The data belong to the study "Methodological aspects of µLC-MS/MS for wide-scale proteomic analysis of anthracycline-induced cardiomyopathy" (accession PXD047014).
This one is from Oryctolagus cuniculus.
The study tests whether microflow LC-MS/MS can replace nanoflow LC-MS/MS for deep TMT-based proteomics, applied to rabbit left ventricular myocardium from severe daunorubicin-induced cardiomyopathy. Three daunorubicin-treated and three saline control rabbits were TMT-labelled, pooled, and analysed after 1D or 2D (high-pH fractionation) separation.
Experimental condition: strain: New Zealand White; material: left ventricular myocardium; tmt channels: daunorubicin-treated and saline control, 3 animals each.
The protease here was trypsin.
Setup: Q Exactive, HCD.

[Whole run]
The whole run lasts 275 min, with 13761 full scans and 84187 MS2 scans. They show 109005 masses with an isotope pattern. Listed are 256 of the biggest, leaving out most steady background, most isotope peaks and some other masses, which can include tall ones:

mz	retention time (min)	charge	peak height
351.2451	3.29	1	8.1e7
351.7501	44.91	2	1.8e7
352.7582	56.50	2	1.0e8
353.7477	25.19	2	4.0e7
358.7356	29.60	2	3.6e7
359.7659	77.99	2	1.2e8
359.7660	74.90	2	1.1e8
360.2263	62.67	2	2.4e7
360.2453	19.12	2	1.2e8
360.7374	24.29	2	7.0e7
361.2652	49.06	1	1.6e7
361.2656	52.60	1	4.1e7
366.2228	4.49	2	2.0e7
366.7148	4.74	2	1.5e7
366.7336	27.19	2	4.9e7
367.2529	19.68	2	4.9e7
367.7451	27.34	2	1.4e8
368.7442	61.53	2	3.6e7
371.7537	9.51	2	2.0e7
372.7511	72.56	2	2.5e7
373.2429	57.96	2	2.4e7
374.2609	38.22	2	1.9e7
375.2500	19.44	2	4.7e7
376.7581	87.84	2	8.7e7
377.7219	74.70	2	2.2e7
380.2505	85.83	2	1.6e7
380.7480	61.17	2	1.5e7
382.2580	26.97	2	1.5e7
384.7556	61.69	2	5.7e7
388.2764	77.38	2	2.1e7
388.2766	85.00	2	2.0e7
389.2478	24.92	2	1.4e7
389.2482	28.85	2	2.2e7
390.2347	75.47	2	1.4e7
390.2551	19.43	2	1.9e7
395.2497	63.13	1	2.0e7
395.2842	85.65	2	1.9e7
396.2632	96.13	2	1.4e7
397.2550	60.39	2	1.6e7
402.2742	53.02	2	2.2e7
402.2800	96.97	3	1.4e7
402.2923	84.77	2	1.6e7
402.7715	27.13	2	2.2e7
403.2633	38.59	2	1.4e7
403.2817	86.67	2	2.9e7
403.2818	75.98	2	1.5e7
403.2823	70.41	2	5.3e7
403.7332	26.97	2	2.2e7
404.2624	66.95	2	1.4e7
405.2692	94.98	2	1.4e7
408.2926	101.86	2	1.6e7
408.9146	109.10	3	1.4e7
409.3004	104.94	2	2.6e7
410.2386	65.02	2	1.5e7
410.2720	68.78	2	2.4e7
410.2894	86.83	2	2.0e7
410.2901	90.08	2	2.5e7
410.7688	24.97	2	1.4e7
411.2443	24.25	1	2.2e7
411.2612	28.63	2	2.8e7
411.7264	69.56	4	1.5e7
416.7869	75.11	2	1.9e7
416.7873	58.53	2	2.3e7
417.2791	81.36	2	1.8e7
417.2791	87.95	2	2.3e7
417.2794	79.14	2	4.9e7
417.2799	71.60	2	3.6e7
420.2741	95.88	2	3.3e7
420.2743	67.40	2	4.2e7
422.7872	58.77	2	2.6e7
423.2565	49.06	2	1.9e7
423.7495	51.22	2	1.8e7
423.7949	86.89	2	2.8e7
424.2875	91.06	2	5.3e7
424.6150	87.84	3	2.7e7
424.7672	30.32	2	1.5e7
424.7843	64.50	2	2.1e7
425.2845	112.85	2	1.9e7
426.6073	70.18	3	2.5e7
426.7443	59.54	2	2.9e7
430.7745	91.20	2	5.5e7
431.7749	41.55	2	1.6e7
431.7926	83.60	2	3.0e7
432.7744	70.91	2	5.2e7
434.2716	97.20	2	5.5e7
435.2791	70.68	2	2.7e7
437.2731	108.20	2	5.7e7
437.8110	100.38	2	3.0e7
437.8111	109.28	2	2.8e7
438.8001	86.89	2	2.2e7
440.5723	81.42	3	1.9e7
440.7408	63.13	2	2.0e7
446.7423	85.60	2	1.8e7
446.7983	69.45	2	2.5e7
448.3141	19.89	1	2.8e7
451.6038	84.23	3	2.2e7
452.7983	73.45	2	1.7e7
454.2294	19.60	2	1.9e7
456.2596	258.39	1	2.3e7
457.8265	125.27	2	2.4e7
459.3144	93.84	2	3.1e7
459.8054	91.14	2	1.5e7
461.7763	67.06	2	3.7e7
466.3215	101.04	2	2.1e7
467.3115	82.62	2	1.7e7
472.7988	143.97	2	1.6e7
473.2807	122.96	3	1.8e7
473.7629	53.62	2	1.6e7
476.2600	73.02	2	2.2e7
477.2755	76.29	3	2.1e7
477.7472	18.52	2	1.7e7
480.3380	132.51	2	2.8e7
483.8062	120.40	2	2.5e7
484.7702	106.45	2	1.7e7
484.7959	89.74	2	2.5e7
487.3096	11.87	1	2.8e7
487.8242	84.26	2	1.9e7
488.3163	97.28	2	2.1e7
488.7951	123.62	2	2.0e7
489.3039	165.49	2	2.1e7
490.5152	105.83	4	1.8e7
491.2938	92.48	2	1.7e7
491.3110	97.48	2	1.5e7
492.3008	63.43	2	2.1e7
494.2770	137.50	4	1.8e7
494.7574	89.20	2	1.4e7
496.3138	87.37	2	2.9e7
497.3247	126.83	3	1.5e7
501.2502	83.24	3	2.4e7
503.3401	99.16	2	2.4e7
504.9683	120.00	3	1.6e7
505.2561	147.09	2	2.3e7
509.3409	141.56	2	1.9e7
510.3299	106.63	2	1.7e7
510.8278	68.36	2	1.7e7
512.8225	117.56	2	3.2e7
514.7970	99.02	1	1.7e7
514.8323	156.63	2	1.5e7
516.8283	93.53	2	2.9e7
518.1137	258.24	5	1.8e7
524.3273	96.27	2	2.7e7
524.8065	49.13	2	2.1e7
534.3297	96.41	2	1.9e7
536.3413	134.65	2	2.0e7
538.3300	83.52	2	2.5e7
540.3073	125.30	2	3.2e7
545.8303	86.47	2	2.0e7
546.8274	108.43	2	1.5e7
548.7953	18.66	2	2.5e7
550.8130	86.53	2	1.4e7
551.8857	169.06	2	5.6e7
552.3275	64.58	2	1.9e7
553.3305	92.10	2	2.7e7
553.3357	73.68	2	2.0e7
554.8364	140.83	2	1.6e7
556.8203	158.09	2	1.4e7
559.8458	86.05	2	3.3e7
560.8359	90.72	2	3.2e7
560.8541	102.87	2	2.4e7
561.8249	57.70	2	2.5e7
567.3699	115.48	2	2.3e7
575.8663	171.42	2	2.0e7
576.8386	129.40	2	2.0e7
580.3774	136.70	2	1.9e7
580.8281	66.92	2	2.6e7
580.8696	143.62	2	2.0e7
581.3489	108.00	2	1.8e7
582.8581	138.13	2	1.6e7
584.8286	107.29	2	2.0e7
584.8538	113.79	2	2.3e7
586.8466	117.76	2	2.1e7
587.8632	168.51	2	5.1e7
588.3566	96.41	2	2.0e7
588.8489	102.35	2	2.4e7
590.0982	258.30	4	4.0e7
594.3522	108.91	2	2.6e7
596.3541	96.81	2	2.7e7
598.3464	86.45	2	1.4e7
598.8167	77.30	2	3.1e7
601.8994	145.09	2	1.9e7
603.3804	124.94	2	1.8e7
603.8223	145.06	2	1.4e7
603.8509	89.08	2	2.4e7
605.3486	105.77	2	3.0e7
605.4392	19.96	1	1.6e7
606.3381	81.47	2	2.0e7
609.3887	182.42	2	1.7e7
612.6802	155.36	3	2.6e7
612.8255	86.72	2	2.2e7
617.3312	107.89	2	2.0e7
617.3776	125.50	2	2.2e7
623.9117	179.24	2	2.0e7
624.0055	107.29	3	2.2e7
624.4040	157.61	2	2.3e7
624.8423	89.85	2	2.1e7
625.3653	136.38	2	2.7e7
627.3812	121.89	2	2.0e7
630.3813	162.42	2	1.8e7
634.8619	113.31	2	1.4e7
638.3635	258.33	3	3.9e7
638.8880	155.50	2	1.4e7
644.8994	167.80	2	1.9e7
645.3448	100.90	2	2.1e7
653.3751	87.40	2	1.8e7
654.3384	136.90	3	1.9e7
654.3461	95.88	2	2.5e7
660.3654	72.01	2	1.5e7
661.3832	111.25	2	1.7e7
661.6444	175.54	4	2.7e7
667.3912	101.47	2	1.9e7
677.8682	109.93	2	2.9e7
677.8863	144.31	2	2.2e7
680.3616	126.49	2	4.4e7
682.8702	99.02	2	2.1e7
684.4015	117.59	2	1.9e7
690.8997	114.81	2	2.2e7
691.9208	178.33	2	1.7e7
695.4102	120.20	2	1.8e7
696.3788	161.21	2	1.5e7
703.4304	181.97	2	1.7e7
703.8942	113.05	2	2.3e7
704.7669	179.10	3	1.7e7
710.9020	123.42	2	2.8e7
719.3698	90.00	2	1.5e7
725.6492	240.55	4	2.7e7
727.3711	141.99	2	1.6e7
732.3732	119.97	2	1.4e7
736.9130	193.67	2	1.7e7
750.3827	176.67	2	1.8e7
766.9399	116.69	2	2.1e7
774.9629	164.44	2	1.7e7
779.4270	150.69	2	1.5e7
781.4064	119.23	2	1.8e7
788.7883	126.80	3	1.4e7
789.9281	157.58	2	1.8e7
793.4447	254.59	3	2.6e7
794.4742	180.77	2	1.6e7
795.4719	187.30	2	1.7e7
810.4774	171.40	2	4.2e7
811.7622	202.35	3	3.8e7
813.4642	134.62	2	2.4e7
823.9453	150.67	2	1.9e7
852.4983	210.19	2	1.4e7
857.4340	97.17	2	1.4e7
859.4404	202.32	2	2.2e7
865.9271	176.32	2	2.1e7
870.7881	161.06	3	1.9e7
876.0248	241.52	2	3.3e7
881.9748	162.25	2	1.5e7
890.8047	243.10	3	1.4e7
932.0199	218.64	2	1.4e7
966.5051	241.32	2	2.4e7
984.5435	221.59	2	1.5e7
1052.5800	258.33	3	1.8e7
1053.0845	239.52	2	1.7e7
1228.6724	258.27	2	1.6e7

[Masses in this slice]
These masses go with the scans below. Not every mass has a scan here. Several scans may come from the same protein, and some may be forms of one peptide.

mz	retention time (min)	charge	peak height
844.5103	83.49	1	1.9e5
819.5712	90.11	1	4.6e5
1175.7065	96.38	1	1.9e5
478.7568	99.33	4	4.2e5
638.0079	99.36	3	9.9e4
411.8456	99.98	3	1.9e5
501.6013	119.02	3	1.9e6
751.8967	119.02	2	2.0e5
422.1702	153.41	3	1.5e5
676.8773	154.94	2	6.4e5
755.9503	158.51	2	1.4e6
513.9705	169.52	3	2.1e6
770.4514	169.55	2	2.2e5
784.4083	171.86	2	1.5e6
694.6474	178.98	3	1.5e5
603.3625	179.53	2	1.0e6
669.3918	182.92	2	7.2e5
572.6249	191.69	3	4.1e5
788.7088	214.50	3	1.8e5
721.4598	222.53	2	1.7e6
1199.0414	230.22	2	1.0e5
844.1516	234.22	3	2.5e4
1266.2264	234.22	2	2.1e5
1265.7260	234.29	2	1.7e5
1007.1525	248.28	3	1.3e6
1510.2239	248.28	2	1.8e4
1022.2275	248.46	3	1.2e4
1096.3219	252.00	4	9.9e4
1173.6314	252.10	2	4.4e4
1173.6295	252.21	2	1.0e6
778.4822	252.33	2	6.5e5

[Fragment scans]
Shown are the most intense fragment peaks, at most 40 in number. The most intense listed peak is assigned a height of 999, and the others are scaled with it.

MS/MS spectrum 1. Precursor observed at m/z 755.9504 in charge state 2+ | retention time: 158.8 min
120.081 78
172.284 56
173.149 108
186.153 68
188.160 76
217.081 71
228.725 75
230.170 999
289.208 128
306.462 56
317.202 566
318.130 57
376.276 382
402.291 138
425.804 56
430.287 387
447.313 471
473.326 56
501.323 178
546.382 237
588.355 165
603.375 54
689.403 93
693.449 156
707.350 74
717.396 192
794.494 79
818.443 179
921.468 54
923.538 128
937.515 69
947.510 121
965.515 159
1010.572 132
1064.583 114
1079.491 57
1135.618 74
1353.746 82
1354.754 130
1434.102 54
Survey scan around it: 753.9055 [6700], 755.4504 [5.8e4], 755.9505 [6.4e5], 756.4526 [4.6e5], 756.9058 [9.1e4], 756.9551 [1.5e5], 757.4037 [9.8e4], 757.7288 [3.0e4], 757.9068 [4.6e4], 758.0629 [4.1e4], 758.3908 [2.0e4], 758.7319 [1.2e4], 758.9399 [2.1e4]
Matches:
  (tmt)-SLASETFVAK(tmt) - 99%
Peak annotations:
120.08,F immonium
217.08,int(SE)
230.17,tag ion
289.21,a1
317.20,b1
318.13,int(SET)
376.28,y1
402.29,a2
430.29,b2
447.31,y2
473.33,a3
501.32,b3
546.38,y3
588.36,b4
689.40,a5
693.45,y4
717.40,b5
794.49,y5
818.44,b6
923.54,y6
937.52,a7
947.51,b7-H2O
965.52,b7
1010.57,y7
1064.58,b8
1135.62,b9

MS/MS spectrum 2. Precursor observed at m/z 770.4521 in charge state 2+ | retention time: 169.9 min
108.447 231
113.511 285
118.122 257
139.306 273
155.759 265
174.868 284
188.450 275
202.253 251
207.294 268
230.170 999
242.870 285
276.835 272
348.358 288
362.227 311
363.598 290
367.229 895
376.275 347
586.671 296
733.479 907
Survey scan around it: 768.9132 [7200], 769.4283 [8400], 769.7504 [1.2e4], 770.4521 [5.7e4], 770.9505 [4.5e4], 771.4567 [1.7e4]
Matches:
  (tmt)-HLPDDPLFK(tmt) - 90%
Peak annotations:
230.17,tag ion
367.23,b1
376.28,y1
733.48,y4

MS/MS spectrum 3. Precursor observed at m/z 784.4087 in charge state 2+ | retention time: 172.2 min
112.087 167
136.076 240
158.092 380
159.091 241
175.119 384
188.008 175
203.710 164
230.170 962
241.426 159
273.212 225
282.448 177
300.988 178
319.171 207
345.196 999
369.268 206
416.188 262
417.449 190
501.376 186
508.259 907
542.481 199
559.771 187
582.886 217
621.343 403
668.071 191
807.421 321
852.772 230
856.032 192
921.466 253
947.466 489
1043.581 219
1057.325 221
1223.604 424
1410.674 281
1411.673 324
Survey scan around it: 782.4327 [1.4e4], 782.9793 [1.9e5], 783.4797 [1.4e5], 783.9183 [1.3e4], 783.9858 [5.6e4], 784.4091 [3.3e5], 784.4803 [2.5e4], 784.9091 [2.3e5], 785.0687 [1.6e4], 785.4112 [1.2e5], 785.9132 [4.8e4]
Matches:
  (tmt)-DYIWNTLNSGR - 99%
Peak annotations:
112.09,R-NH3 immonium
136.08,Y immonium
158.09,y1-NH3
159.09,W immonium
175.12,y1
230.17,tag ion
319.17,y3
345.20,b1
416.19,y4-NH3
508.26,b2
621.34,b3
807.42,b4
921.47,b5
947.47,y8
1223.60,y10

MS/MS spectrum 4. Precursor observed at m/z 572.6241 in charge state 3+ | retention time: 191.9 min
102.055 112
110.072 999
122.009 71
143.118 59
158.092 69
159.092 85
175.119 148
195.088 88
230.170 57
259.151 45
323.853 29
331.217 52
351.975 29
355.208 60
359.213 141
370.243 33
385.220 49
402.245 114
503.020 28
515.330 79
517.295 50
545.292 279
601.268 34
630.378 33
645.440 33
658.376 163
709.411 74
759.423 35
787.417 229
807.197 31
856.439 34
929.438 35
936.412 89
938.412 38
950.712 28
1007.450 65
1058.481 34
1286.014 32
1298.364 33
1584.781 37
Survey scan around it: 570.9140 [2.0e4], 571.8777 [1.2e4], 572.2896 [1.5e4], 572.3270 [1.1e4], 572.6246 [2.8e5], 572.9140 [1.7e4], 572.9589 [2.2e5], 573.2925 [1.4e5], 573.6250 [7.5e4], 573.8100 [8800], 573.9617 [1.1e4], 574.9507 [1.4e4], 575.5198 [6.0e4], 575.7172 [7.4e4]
Matches:
  (tmt)-EWIEC(mmts)AHGIGGIR - 99%
Peak annotations:
102.06,E immonium
110.07,H immonium
158.09,y1-NH3
159.09,W immonium
175.12,y1
195.09,int(HG)
230.17,tag ion
331.22,a1
355.21,y7²⁺
359.21,b1
385.22,y4-NH3
402.25,y4
515.33,y5
517.30,a2
545.29,b2
601.27,b8²⁺
630.38,a3
658.38,b3
709.41,y7
759.42,a4
787.42,b4
929.44,y9
936.41,b5
1007.45,b6
1058.48,y10

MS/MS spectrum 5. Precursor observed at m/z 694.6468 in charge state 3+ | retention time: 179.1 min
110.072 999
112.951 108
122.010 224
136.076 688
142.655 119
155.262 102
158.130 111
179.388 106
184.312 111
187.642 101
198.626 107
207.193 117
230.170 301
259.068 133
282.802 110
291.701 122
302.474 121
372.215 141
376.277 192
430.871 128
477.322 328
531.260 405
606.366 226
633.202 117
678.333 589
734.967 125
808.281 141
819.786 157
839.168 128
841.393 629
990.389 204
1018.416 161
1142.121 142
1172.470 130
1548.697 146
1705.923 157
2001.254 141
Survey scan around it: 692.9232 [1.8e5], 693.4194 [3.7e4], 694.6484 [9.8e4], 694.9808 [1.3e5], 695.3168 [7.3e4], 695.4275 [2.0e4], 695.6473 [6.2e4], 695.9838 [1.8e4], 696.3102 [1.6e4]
Matches:
  (tmt)-GEDFYC(mmts)VTC(mmts)HETK(tmt) - 99%
Peak annotations:
110.07,H immonium
136.08,Y immonium
230.17,tag ion
372.22,y4²⁺
376.28,y1
477.32,y2
531.26,b3
606.37,y3
678.33,b4
841.39,b5
990.39,b6

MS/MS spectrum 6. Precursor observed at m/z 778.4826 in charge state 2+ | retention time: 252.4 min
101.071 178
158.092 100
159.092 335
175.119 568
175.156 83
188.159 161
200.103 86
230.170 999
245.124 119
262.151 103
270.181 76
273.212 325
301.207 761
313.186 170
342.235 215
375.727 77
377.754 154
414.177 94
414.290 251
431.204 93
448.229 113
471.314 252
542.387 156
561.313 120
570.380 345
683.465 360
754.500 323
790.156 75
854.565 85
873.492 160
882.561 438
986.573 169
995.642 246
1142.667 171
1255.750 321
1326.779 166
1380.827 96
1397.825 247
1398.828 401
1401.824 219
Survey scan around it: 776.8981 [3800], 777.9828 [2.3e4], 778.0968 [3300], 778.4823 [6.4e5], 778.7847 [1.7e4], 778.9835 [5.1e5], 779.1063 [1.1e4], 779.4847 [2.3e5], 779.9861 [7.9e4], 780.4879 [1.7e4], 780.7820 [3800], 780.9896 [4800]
Matches:
  (tmt)-ALGVLAQLIWSR - 99%
Peak annotations:
101.07,Q immonium
158.09,y1-NH3
159.09,W immonium
175.12,y1
200.10,int(AQ)
230.17,tag ion
245.12,y2-NH3
262.15,y2
270.18,int(LGV)
273.21,a1
301.21,b1
313.19,int(LAQ)
414.29,b2
431.20,y3-NH3
448.23,y3
471.31,b3
542.39,a4
561.31,y4
570.38,b4
683.47,b5
754.50,b6
854.57,a7
873.49,y7
882.56,b7
986.57,y8
995.64,b8
1142.67,y10
1255.75,y11

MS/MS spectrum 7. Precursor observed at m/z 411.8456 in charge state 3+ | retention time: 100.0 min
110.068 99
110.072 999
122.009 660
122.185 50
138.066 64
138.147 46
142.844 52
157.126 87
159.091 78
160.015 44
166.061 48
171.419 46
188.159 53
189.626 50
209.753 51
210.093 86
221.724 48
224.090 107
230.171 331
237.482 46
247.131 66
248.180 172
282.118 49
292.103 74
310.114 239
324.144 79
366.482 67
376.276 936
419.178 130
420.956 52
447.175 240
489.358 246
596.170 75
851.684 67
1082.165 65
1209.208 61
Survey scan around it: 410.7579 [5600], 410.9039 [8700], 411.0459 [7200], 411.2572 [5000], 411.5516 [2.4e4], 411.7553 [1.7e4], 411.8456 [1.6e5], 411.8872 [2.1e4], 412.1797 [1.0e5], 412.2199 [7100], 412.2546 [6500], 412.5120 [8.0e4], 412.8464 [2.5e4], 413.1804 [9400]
Matches:
  DGHHC(mmts)C(mmts)LK(tmt) - 99%
Peak annotations:
110.07,H immonium
224.09,b4²⁺
230.17,tag ion
282.12,a3
292.10,b3-H2O
310.11,b3
376.28,y1
419.18,a4
447.18,b4
489.36,y2
596.17,b5

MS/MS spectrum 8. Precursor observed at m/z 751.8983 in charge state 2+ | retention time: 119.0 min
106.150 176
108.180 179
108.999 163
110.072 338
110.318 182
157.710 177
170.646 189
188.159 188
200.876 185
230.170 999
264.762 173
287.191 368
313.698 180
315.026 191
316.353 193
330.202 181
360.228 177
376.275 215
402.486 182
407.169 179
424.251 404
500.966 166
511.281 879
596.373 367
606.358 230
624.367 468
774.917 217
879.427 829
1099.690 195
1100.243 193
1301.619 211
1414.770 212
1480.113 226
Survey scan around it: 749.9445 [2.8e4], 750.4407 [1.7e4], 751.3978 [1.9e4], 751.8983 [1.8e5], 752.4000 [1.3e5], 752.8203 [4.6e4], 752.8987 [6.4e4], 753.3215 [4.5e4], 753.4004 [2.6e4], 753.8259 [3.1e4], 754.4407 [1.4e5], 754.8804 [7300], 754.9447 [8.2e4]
Matches:
  (tmt)-GHSIPEC(mmts)QK(tmt) - 98%
Peak annotations:
110.07,H immonium
230.17,tag ion
287.19,b1
376.28,y1
424.25,b2
511.28,b3
596.37,a4
606.36,b4-H2O
624.37,b4
879.43,y5

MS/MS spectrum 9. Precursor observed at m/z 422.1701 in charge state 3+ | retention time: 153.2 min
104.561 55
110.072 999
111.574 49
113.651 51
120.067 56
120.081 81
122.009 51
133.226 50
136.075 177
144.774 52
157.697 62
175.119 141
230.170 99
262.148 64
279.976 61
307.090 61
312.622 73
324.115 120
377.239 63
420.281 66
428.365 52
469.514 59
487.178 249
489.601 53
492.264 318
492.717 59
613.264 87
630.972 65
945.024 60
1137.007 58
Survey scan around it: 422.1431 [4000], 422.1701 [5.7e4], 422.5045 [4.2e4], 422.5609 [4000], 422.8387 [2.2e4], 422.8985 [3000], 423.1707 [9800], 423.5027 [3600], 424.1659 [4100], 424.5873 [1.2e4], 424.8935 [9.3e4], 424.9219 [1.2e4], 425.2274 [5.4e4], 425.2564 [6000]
Matches:
  (tmt)-FDC(mmts)HYC(mmts)R - 99%
Peak annotations:
110.07,H immonium
120.08,F immonium
136.08,Y immonium
175.12,y1
230.17,tag ion
307.09,y2-NH3
312.62,y4²⁺
324.12,y2
377.24,b1
487.18,y3
492.26,b2
613.26,a3

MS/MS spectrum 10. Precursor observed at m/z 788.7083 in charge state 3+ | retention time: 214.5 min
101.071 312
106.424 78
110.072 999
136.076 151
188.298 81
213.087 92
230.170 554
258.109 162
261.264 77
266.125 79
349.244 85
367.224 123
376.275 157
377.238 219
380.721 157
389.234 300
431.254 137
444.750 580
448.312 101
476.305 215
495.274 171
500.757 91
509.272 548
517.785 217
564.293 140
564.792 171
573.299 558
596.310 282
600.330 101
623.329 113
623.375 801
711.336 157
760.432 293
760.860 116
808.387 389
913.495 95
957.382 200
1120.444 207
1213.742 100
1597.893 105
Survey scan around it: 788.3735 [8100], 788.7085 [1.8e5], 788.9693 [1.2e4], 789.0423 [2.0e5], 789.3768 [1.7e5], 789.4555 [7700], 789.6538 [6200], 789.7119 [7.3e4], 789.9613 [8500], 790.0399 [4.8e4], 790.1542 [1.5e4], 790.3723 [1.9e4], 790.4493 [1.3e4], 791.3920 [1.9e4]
Matches:
  (tmt)-FVFHQEQVYC(mmts)PDC(mmts)AK(tmt) - 99%
Peak annotations:
101.07,Q immonium
110.07,H immonium
136.08,Y immonium
213.09,int(PD)
230.17,tag ion
258.11,int(QE)
266.13,int(HQ)
349.24,a1
376.28,y1
377.24,b1
380.72,b4²⁺
444.75,b5²⁺
448.31,a2
476.31,b2
500.76,b6-NH3²⁺
509.27,b6²⁺
564.29,b7-H2O²⁺
564.79,b7-NH3²⁺
573.30,b7²⁺
596.31,y3
623.38,b3
711.34,y4
760.43,b4
808.39,y5
957.38,y6
1120.44,y7

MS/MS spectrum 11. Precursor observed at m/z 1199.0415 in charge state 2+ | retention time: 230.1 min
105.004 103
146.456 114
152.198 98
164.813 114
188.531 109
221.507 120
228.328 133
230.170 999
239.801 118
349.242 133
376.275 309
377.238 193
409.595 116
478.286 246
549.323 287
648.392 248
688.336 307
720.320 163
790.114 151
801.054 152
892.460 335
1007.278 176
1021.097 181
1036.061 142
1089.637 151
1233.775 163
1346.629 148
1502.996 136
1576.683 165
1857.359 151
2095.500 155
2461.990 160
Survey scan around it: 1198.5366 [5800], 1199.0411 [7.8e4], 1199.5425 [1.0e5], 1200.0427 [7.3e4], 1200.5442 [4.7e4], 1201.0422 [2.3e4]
Matches:
  (tmt)-FTAVEDQYYC(mmts)VDC(mmts)YK(tmt) - 99%
Peak annotations:
230.17,tag ion
349.24,a1
376.28,y1
377.24,b1
478.29,b2
549.32,b3
648.39,b4
688.34,y3
892.46,b6

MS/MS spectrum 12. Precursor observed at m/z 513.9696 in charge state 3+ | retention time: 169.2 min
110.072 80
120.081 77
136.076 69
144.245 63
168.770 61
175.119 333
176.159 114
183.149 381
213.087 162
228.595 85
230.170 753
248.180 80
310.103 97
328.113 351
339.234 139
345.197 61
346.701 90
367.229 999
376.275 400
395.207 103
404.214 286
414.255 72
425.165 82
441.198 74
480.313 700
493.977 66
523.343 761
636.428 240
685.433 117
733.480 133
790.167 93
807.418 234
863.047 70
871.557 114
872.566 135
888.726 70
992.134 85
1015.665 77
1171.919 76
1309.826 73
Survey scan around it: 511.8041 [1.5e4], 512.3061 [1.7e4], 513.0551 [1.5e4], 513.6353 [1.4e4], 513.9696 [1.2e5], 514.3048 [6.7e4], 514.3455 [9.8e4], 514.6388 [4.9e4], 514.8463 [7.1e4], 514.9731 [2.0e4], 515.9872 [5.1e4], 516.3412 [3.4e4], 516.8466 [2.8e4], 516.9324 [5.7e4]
The same neutral mass as scan 2, at another charge. Shared peaks include scan 2's b1, y1 and y4.
Matches:
  (tmt)-HLPDDPLFK(tmt) - 99%
Peak annotations:
110.07,H immonium
120.08,F immonium
213.09,int(PD)
230.17,tag ion
328.11,int(PDD)
339.23,a1
346.70,b4²⁺
367.23,b1
376.28,y1
395.21,b5-H2O²⁺
404.21,b5²⁺
425.17,int(PDDP)
441.20,int(LPDD)
480.31,b2
523.34,y2
636.43,y3
733.48,y4
807.42,b5

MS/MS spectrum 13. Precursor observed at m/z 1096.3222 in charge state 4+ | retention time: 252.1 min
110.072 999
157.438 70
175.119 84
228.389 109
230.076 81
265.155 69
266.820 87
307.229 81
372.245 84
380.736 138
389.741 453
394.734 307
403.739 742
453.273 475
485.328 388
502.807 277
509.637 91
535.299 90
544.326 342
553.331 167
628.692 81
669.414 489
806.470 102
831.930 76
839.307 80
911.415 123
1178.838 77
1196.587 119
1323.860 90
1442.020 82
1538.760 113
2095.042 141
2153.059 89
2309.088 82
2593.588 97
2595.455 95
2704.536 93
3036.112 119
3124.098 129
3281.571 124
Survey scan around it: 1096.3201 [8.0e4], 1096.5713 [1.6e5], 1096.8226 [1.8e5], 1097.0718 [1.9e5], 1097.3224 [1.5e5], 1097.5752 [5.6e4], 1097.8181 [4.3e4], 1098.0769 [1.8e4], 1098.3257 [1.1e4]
Matches:
  (tmt)-AALPSHVVTMLDNFPTNLHPMSQLSAAITALNSESTFAR - 90%
Peak annotations:
110.07,H immonium
175.12,y1
230.08,int(DN)
372.25,b2
394.73,b6-H2O²⁺
403.74,b6²⁺
453.27,b7²⁺
485.33,b3
502.81,b8²⁺
544.33,b9-H2O²⁺
553.33,b9²⁺
669.41,b5
806.47,b6
911.42,y8
1196.59,y11
2095.04,y20

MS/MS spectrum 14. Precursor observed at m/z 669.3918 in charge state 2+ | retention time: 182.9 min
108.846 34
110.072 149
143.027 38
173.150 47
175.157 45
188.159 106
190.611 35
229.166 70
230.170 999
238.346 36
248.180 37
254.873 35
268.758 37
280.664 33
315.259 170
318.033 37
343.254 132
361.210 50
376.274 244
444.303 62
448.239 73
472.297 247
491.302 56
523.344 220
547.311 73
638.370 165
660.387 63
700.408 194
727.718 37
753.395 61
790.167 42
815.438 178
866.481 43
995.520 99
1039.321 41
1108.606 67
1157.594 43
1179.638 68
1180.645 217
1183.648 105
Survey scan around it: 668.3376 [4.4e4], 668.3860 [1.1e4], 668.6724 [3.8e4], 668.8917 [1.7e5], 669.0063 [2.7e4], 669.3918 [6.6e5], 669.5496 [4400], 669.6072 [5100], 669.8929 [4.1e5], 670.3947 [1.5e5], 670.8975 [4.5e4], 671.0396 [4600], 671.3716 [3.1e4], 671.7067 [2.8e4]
Matches:
  (tmt)-IELDDFK(tmt) - 95%
Peak annotations:
230.17,tag ion
315.26,a1
343.25,b1
376.27,y1
444.30,a2
472.30,b2
523.34,y2
638.37,y3
660.39,p-H2O²⁺
700.41,b4
753.40,y4
815.44,b5
866.48,y5
995.52,y6

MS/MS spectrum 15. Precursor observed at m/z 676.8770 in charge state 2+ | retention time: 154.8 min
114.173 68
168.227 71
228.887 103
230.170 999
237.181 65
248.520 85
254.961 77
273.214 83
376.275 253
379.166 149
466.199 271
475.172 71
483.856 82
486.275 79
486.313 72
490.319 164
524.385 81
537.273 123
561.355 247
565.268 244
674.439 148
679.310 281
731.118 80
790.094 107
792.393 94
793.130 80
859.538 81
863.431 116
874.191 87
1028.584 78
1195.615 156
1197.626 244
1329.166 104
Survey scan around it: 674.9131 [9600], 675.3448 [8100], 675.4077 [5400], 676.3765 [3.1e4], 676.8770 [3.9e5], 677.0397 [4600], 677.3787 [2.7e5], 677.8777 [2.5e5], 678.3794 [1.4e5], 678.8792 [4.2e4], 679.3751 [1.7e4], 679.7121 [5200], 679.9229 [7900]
Matches:
  (tmt)-C(mmts)SVNLANK(tmt) - 99%
Peak annotations:
230.17,tag ion
376.28,y1
379.17,b1
466.20,b2
490.32,y2
537.27,a3
561.36,y3
565.27,b3
674.44,y4
679.31,b4
792.39,b5
863.43,b6

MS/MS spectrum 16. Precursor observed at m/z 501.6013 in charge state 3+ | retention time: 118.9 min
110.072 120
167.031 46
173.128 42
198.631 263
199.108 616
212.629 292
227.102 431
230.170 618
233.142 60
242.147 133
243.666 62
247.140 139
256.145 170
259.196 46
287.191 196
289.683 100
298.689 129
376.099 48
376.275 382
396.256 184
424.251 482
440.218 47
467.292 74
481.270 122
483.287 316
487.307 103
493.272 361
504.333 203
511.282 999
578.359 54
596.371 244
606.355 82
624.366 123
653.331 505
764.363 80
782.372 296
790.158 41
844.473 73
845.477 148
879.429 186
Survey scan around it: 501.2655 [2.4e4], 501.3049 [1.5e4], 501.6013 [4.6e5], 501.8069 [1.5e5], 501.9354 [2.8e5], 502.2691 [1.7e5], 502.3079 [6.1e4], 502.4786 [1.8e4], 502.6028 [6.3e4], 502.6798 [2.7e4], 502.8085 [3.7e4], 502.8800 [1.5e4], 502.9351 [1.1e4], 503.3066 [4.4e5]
The same neutral mass as scan 8, in a different charge state and at about the same time. Recurring here: that scan's b1, b2, b3, b4, y1 and y5.
Matches:
  (tmt)-GHSIPEC(mmts)QK(tmt) - 99%
Peak annotations:
110.07,H immonium
199.11,int(PE-CO)
212.63,b2²⁺
227.10,int(PE)
230.17,tag ion
247.14,b3-H2O²⁺
256.15,b3²⁺
259.20,a1
287.19,b1
376.10,int(PEC(mmts))
376.28,y1
396.26,a2
424.25,b2
440.22,y5²⁺
483.29,a3
487.31,y2-NH3
493.27,b3-H2O
504.33,y2
511.28,b3
596.37,a4
606.36,b4-H2O
624.37,b4
653.33,y3
764.36,y4-H2O
782.37,y4
879.43,y5

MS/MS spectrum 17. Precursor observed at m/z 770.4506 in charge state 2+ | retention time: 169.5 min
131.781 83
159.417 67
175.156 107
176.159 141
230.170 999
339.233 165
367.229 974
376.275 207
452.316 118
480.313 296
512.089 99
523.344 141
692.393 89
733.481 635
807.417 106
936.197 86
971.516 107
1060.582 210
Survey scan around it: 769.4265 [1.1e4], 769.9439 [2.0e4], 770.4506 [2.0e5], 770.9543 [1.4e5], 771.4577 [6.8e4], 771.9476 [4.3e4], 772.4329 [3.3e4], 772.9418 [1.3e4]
The same neutral mass as scan 12, at another charge and at about the same time. Shared peaks include that scan's b1, b2, b5, y1, y2 and y4.
Matches:
  (tmt)-HLPDDPLFK(tmt) - 99%
Peak annotations:
230.17,tag ion
339.23,a1
367.23,b1
376.28,y1
452.32,a2
480.31,b2
523.34,y2
692.39,b4
733.48,y4
807.42,b5
1060.58,y7

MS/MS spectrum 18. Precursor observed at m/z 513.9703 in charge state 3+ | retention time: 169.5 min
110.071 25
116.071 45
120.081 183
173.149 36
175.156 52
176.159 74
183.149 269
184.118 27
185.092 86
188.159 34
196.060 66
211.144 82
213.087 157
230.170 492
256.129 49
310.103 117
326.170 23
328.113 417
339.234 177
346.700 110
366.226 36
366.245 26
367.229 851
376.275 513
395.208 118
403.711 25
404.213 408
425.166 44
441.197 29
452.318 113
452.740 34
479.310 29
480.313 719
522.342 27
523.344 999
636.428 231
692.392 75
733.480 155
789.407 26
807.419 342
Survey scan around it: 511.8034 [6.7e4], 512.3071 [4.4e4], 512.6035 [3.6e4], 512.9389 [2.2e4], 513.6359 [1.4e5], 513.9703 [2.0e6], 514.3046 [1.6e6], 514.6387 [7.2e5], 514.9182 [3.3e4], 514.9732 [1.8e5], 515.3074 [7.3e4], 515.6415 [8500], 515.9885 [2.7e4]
The same neutral mass as scan 2, in a different charge state and at about the same time. Shared peaks include that scan's b1, y1 and y4.
Matches:
  (tmt)-HLPDDPLFK(tmt) - 99%
Peak annotations:
110.07,H immonium
120.08,F immonium
183.15,int(LP-CO)
184.12,b1²⁺
185.09,int(PD-CO)
211.14,int(LP)
213.09,int(PD)
230.17,tag ion
326.17,int(LPD)
328.11,int(PDD)
339.23,a1
346.70,b4²⁺
367.23,b1
376.28,y1
395.21,b5-H2O²⁺
404.21,b5²⁺
425.17,int(PDDP)
441.20,int(LPDD)
452.32,a2
452.74,b6²⁺
480.31,b2
523.34,y2
636.43,y3
692.39,b4
733.48,y4
789.41,b5-H2O
807.42,b5

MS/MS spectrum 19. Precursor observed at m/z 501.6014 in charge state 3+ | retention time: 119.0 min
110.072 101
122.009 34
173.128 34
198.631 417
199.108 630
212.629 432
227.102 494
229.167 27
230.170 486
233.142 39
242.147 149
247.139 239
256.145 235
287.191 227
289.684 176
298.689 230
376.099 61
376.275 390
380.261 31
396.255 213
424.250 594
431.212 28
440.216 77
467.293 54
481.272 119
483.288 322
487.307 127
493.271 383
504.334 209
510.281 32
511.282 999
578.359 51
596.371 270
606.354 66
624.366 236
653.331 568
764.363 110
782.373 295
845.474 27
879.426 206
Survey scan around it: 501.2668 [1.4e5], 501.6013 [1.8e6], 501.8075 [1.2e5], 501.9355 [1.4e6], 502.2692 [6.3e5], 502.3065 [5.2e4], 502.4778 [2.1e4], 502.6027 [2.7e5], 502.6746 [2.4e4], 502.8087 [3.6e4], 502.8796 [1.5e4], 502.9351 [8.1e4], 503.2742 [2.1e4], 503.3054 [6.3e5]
Same precursor as scan 16 and at about the same time. Recurring here: that scan's b3²⁺, b4, y1, y2, y3, y4, y5 and y5²⁺.
Matches:
  (tmt)-GHSIPEC(mmts)QK(tmt) - 99%
Peak annotations:
110.07,H immonium
199.11,int(PE-CO)
212.63,b2²⁺
227.10,int(PE)
230.17,tag ion
247.14,b3-H2O²⁺
256.15,b3²⁺
287.19,b1
376.10,int(PEC(mmts))
376.28,y1
396.26,a2
424.25,b2
431.21,y5-H2O²⁺
440.22,y5²⁺
483.29,a3
487.31,y2-NH3
493.27,b3-H2O
504.33,y2
511.28,b3
596.37,a4
606.35,b4-H2O
624.37,b4
653.33,y3
764.36,y4-H2O
782.37,y4
879.43,y5

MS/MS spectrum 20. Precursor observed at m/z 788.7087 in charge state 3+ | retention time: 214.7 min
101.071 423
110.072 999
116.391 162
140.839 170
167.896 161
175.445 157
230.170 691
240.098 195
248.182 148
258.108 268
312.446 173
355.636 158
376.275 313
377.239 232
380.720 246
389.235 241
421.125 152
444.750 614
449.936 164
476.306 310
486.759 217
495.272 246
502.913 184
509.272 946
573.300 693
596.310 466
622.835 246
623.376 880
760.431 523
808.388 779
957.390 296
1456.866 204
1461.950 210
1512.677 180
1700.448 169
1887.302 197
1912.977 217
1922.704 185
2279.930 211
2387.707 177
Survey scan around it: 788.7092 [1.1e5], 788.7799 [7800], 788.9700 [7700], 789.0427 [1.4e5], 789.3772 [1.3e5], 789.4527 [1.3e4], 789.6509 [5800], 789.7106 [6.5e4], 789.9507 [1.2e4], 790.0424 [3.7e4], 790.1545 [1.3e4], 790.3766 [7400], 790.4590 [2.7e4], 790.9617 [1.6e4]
Same precursor as scan 10 and at about the same time. Shared peaks include that scan's b4²⁺, b5²⁺, b6²⁺, b7²⁺, y1, y3, y5 and y6.
Matches:
  (tmt)-FVFHQEQVYC(mmts)PDC(mmts)AK(tmt) - 99%
Peak annotations:
101.07,Q immonium
110.07,H immonium
230.17,tag ion
240.10,int(QE-H2O)
258.11,int(QE)
376.28,y1
377.24,b1
380.72,b4²⁺
444.75,b5²⁺
476.31,b2
509.27,b6²⁺
573.30,b7²⁺
596.31,y3
622.84,b8²⁺
623.38,b3
760.43,b4
808.39,y5
957.39,y6

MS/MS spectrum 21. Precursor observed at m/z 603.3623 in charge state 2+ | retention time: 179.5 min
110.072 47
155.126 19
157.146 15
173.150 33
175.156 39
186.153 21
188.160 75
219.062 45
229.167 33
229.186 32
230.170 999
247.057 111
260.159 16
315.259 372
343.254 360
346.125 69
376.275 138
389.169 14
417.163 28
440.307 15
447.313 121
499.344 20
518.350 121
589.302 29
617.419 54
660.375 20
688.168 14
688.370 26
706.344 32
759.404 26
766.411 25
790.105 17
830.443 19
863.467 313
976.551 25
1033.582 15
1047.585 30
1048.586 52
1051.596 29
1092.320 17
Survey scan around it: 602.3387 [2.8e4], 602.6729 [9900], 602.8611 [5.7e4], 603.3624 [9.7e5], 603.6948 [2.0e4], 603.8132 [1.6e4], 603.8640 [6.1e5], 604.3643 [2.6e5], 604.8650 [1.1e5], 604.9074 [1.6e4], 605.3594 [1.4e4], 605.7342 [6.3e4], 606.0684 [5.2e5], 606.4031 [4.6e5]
Matches:
  (tmt)-LPC(mmts)VAAK(tmt) - 99%
Peak annotations:
219.06,int(PC(mmts)-CO)
230.17,tag ion
247.06,int(PC(mmts))
315.26,a1
343.25,b1
346.13,int(PC(mmts)V)
376.28,y1
417.16,int(PC(mmts)VA)
440.31,b2
447.31,y2
518.35,y3
589.30,b3
617.42,y4
660.38,a4
688.37,b4
759.40,b5
766.41,y5
830.44,b6
863.47,y6

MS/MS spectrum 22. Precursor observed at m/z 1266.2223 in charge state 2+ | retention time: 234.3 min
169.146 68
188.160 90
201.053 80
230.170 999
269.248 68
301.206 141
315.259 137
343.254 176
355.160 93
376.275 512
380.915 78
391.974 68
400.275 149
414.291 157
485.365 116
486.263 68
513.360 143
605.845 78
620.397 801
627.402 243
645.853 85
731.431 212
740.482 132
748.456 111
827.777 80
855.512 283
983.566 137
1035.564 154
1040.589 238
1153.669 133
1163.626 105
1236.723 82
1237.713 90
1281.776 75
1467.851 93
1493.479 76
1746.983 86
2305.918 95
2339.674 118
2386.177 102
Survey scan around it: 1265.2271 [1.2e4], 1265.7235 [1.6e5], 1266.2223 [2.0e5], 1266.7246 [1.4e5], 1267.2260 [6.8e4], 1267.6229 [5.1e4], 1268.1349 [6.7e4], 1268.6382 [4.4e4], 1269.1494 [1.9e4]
Matches:
  (tmt)-LGLNLDQGLTIQSAEQPFK(tmt) via the M+1 peak - 99%
Peak annotations:
230.17,tag ion
315.26,a1
343.25,b1
355.16,int(EQP)
376.28,y1
400.28,b2
485.37,a3
513.36,b3
620.40,y3
627.40,b4
731.43,y4-NH3
740.48,b5
748.46,y4
855.51,b6
983.57,b7
1035.56,y7
1040.59,b8
1153.67,b9
1163.63,y8
1236.72,b10-H2O

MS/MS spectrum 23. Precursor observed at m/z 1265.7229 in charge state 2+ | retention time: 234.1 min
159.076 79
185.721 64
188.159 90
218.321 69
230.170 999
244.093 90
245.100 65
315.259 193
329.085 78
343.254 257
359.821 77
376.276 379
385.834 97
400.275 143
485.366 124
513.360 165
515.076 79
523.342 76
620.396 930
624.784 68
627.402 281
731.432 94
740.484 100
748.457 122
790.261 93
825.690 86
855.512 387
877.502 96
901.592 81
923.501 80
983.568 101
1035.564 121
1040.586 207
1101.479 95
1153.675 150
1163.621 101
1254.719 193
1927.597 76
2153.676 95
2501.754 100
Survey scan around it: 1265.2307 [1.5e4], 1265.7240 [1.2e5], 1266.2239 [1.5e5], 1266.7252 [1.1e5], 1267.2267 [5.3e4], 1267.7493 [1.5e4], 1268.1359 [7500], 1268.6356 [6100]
Matches:
  (tmt)-LGLNLDQGLTIQSAEQPFK(tmt) - 99%
Peak annotations:
159.08,int(SA)
230.17,tag ion
244.09,int(DQ)
315.26,a1
343.25,b1
376.28,y1
400.28,b2
485.37,a3
513.36,b3
523.34,y2
620.40,y3
627.40,b4
731.43,y4-NH3
740.48,b5
748.46,y4
855.51,b6
877.50,y5
983.57,b7
1035.56,y7
1040.59,b8
1153.68,b9
1163.62,y8
1254.72,b10

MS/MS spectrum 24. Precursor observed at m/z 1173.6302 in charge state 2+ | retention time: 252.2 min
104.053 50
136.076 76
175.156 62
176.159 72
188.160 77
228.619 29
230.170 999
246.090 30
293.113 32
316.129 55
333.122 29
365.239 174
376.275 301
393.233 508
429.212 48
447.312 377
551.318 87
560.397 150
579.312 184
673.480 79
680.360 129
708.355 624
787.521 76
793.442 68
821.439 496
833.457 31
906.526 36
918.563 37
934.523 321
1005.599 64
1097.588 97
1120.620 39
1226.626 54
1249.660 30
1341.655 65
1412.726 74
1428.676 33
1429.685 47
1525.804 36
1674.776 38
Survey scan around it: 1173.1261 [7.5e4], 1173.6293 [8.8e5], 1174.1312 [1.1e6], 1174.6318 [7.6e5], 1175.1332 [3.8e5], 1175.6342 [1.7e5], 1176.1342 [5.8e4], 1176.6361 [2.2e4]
Matches:
  (tmt)-YWELIYEDSMNLIAK(tmt) - 99%
Peak annotations:
104.05,M immonium
136.08,Y immonium
230.17,tag ion
246.09,int(MN)
293.11,int(YE)
316.13,int(WE)
333.12,int(SMN)
365.24,a1
376.28,y1
393.23,b1
429.21,int(WEL)
447.31,y2
551.32,a2
560.40,y3
579.31,b2
673.48,y4
680.36,a3
708.36,b3
787.52,y5
793.44,a4
821.44,b4
906.53,a5
918.56,y6
934.52,b5
1005.60,y7
1097.59,b6
1120.62,y8
1226.63,b7
1249.66,y9
1341.66,b8
1412.73,y10
1428.68,b9
1429.69,b9 M+1
1525.80,y11

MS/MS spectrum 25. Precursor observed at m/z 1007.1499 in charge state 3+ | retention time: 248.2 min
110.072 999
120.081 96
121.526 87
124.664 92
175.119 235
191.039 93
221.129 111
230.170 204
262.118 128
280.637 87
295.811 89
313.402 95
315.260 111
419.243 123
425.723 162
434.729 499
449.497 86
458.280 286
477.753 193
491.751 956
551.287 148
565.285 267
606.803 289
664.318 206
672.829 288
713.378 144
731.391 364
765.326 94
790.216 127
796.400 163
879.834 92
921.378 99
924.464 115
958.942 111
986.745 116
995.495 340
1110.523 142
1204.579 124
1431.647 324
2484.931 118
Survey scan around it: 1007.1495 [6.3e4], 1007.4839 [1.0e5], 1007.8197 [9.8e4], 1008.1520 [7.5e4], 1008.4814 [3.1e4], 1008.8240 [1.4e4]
Matches:
  (tmt)-LDWSHNFTNMLGYTDAQFTELMR - 99%
Peak annotations:
110.07,H immonium
120.08,F immonium
175.12,y1
230.17,tag ion
262.12,int(NF)
315.26,a1
419.24,y3
425.72,b5-H2O²⁺
434.73,b5²⁺
458.28,b2
491.75,b6²⁺
565.29,b7²⁺
606.80,b8-H2O²⁺
664.32,b9-NH3²⁺
672.83,b9²⁺
713.38,b4-H2O
731.39,b4
796.40,y6
924.46,y7
995.50,y8
1110.52,y9
1431.65,y12

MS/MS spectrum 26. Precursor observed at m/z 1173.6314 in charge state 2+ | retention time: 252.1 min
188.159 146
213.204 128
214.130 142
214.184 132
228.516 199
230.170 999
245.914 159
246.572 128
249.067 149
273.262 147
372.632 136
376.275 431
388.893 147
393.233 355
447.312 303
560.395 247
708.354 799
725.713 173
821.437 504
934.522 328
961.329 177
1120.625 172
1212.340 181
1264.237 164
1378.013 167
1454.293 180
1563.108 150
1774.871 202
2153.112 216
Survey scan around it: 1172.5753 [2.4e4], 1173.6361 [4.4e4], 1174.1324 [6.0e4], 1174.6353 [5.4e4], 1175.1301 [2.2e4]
The same precursor as scan 24 and at about the same time. Recurring here: that scan's b1, b3, b4, b5, y1, y2, y3 and y8.
Matches:
  (tmt)-YWELIYEDSMNLIAK(tmt) - 99%
Peak annotations:
230.17,tag ion
376.28,y1
393.23,b1
447.31,y2
560.40,y3
708.35,b3
821.44,b4
934.52,b5
1120.63,y8

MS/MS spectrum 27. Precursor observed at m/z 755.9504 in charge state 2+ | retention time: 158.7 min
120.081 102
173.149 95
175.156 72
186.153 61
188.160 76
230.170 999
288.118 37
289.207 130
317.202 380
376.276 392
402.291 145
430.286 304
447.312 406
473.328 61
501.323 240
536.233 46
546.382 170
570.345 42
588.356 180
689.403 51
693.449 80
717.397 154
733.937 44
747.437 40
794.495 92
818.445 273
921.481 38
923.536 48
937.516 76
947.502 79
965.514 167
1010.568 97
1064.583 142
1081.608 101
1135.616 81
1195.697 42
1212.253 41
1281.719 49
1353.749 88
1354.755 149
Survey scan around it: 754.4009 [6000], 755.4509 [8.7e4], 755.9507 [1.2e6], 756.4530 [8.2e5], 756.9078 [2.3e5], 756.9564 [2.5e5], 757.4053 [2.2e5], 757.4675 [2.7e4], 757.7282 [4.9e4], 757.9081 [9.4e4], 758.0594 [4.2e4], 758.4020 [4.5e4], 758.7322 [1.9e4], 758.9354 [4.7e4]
Same precursor as scan 1 and at about the same time. The peaks in common include that scan's b9, y1, y2, y3, y4, y5, y6 and y7.
Matches:
  (tmt)-SLASETFVAK(tmt) - 99%
Peak annotations:
120.08,F immonium
230.17,tag ion
288.12,int(ASE)
289.21,a1
317.20,b1
376.28,y1
402.29,a2
430.29,b2
447.31,y2
473.33,a3
501.32,b3
546.38,y3
570.35,b4-H2O
588.36,b4
689.40,a5
693.45,y4
717.40,b5
747.44,p-NH3²⁺
794.50,y5
818.45,b6
923.54,y6
937.52,a7
947.50,b7-H2O
965.51,b7
1010.57,y7
1064.58,b8
1081.61,y8
1135.62,b9

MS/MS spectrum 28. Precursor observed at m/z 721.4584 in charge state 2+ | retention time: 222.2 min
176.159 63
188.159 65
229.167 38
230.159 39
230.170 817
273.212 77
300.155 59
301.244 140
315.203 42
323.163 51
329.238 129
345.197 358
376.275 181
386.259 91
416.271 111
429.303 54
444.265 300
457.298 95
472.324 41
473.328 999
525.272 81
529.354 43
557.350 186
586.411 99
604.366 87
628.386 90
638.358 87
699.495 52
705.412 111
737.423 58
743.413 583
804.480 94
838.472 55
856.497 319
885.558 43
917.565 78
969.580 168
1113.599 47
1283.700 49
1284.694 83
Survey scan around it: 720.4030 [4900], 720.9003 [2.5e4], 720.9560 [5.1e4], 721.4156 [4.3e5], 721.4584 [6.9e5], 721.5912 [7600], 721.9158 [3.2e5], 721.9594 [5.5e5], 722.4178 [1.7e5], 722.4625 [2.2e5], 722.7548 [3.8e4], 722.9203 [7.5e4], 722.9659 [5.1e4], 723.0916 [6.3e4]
Matches:
  (tmt)-DVLADLIPK(tmt) - 99%
Peak annotations:
230.17,tag ion
300.16,int(LAD)
345.20,b1
376.28,y1
416.27,a2
444.27,b2
473.33,y2
529.35,a3
557.35,b3
586.41,y3
628.39,b4
699.50,y4
743.41,b5
856.50,b6
885.56,y6
969.58,b7
Further peaks fit a co-eluting peptide: (tmt)-VGAFTVIC(mmts)K(tmt) (2+, m/z 721.42): b2 386.26, b3 457.30, y2 525.27, b4 604.37, y3 638.36, b5 705.41, y4 737.42, b6 804.48, y5 838.47, b7 917.57, y8 1113.60

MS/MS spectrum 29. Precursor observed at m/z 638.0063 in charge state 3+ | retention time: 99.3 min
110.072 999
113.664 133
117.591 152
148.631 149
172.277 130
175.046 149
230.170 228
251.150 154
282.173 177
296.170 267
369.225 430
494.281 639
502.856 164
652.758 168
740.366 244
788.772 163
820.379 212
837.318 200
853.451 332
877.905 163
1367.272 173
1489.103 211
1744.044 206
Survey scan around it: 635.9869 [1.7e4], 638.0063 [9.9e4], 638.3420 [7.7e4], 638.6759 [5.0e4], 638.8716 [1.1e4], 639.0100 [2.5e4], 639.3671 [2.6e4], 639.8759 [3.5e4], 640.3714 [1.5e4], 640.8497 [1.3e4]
Matches:
  (tmt)-YTPPPHHLGQGEPRP - 90%
Peak annotations:
110.07,H immonium
230.17,tag ion
251.15,int(HL)
369.23,y3
494.28,b2
740.37,y7
853.45,y8

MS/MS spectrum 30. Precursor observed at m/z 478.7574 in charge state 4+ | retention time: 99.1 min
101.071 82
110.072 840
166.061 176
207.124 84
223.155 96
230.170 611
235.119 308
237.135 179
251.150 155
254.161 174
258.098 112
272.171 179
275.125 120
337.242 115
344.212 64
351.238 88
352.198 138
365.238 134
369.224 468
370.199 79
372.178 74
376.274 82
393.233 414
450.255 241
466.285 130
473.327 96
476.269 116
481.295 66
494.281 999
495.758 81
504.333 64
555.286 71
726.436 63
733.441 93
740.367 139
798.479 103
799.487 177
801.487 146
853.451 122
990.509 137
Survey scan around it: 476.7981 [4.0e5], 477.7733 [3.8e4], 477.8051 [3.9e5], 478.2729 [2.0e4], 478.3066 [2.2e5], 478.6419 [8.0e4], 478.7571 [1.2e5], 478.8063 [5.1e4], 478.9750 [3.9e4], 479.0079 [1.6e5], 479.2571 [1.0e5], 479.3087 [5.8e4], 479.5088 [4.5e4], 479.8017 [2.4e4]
Same neutral mass as scan 29, at another charge and at about the same time. Shared peaks include that scan's b2, y3, y7 and y8.
Matches:
  (tmt)-YTPPPHHLGQGEPRP - 99%
Peak annotations:
101.07,Q immonium
110.07,H immonium
207.12,int(PH-CO)
223.16,int(HL-CO)
230.17,tag ion
235.12,int(PH)
251.15,int(HL)
254.16,y2-H2O
272.17,y2
275.13,int(HH)
352.20,y3-NH3
365.24,a1
369.22,y3
372.18,int(PHH)
393.23,b1
466.29,a2
476.27,b2-H2O
494.28,b2
495.76,y9²⁺
555.29,y5
740.37,y7
853.45,y8
990.51,y9

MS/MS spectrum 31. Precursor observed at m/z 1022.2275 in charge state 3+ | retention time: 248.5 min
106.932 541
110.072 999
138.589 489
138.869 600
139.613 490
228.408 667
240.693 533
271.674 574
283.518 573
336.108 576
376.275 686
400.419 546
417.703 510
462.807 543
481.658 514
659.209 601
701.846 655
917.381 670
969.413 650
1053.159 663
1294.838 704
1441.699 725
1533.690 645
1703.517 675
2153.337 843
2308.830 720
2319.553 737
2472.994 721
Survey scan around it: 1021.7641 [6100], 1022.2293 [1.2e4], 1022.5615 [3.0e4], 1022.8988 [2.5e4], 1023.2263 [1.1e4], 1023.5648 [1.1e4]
Matches: unidentified

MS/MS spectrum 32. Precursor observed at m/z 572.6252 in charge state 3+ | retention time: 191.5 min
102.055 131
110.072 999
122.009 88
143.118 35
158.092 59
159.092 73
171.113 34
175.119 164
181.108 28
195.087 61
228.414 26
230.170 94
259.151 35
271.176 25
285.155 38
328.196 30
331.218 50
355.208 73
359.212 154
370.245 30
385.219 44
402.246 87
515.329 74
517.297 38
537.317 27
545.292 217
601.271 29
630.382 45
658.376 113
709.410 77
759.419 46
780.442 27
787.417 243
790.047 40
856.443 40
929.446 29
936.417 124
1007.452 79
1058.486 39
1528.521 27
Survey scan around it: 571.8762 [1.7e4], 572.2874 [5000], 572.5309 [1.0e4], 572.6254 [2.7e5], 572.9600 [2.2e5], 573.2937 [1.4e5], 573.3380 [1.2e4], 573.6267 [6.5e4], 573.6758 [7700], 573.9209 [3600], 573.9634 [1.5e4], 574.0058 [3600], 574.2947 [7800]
The same precursor as scan 4 and at about the same time. Shared peaks include that scan's b8²⁺, y1, y4, y5, y7, y7²⁺, y9 and y10.
Matches:
  (tmt)-EWIEC(mmts)AHGIGGIR - 99%
Peak annotations:
102.06,E immonium
110.07,H immonium
143.12,int(GI-CO)
158.09,y1-NH3
159.09,W immonium
171.11,int(GI)
175.12,y1
195.09,int(HG)
230.17,tag ion
271.18,y2-NH3
285.16,int(GIGG)
328.20,y3-NH3
331.22,a1
355.21,y7²⁺
359.21,b1
385.22,y4-NH3
402.25,y4
515.33,y5
517.30,a2
545.29,b2
601.27,b8²⁺
630.38,a3
658.38,b3
709.41,y7
759.42,a4
780.44,y8
787.42,b4
929.45,y9
936.42,b5
1007.45,b6
1058.49,y10

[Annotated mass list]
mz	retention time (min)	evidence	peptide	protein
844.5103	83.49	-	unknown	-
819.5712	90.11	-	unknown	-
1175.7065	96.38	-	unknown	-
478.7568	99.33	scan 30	(tmt)-YTPPPHHLGQGEPRP	NDUFS5
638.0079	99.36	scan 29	(tmt)-YTPPPHHLGQGEPRP	NDUFS5
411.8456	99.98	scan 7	DGHHC(mmts)C(mmts)LK(tmt)	FHL1
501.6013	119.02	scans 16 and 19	(tmt)-GHSIPEC(mmts)QK(tmt)	Citrate synthase (A0A5F9DU85)
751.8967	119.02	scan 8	(tmt)-GHSIPEC(mmts)QK(tmt)	Citrate synthase (A0A5F9DU85)
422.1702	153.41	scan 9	(tmt)-FDC(mmts)HYC(mmts)R	FHL1
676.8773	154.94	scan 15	(tmt)-C(mmts)SVNLANK(tmt)	FHL1
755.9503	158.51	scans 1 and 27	(tmt)-SLASETFVAK(tmt)	FHL1
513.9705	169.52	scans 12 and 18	(tmt)-HLPDDPLFK(tmt)	Citrate synthase (A0A5F9DU85)
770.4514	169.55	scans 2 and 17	(tmt)-HLPDDPLFK(tmt)	Citrate synthase (A0A5F9DU85)
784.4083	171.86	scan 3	(tmt)-DYIWNTLNSGR	Citrate synthase (A0A5F9DU85)
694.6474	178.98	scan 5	(tmt)-GEDFYC(mmts)VTC(mmts)HETK(tmt)	FHL1
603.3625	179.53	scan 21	(tmt)-LPC(mmts)VAAK(tmt)	Citrate synthase (A0A5F9DU85)
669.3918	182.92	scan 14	(tmt)-IELDDFK(tmt)	NDUFS5
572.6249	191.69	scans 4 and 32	(tmt)-EWIEC(mmts)AHGIGGIR	NDUFS5
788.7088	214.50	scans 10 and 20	(tmt)-FVFHQEQVYC(mmts)PDC(mmts)AK(tmt)	FHL1
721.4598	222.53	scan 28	(tmt)-DVLADLIPK(tmt)	Citrate synthase (A0A5F9DU85)
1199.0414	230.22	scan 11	(tmt)-FTAVEDQYYC(mmts)VDC(mmts)YK(tmt)	FHL1
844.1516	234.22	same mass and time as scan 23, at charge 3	(tmt)-LGLNLDQGLTIQSAEQPFK(tmt)	NDUFS5
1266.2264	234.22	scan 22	(tmt)-LGLNLDQGLTIQSAEQPFK(tmt) via the M+1 peak	NDUFS5
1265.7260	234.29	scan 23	(tmt)-LGLNLDQGLTIQSAEQPFK(tmt)	NDUFS5
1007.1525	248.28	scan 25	(tmt)-LDWSHNFTNMLGYTDAQFTELMR	Citrate synthase (A0A5F9DU85)
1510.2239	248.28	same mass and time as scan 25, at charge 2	(tmt)-LDWSHNFTNMLGYTDAQFTELMR	Citrate synthase (A0A5F9DU85)
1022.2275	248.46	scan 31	unknown	-
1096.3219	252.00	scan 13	(tmt)-AALPSHVVTMLDNFPTNLHPMSQLSAAITALNSESTFAR	Citrate synthase (A0A5F9DU85)
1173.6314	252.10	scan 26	(tmt)-YWELIYEDSMNLIAK(tmt)	Citrate synthase (A0A5F9DU85)
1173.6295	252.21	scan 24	(tmt)-YWELIYEDSMNLIAK(tmt)	Citrate synthase (A0A5F9DU85)
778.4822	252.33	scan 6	(tmt)-ALGVLAQLIWSR	Citrate synthase (A0A5F9DU85)

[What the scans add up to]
- Scans 1, 5, 7, 9, 10, 11, 15, 20 and 27: 7 peptides of Four and a half LIM domains protein 1 (FHL1, G1U6H6). These scans cover residues 34-40, 52-59, 103-112, 174-186, 229-243, 284-291 and 293-307 of its 309 residues.
- Scans 2, 3, 6, 8, 12, 13, 16, 17, 18, 19, 21, 24, 25, 26 and 28: 9 peptides of Citrate synthase (CS, A0A5F9DU85). These scans cover residues 35-43, 95-103, 145-183, 194-215, 234-256, 330-340, 367-375 and 429-440 of its 466 residues.
- Scans 4, 14, 22, 23, 29, 30 and 32: 4 peptides of NADH dehydrogenase [ubiquinone] iron-sulfur protein 5 (NDUFS5, G1TXG9). These scans cover residues 10-28, 39-51, 58-64 and 92-106 of its 106 residues.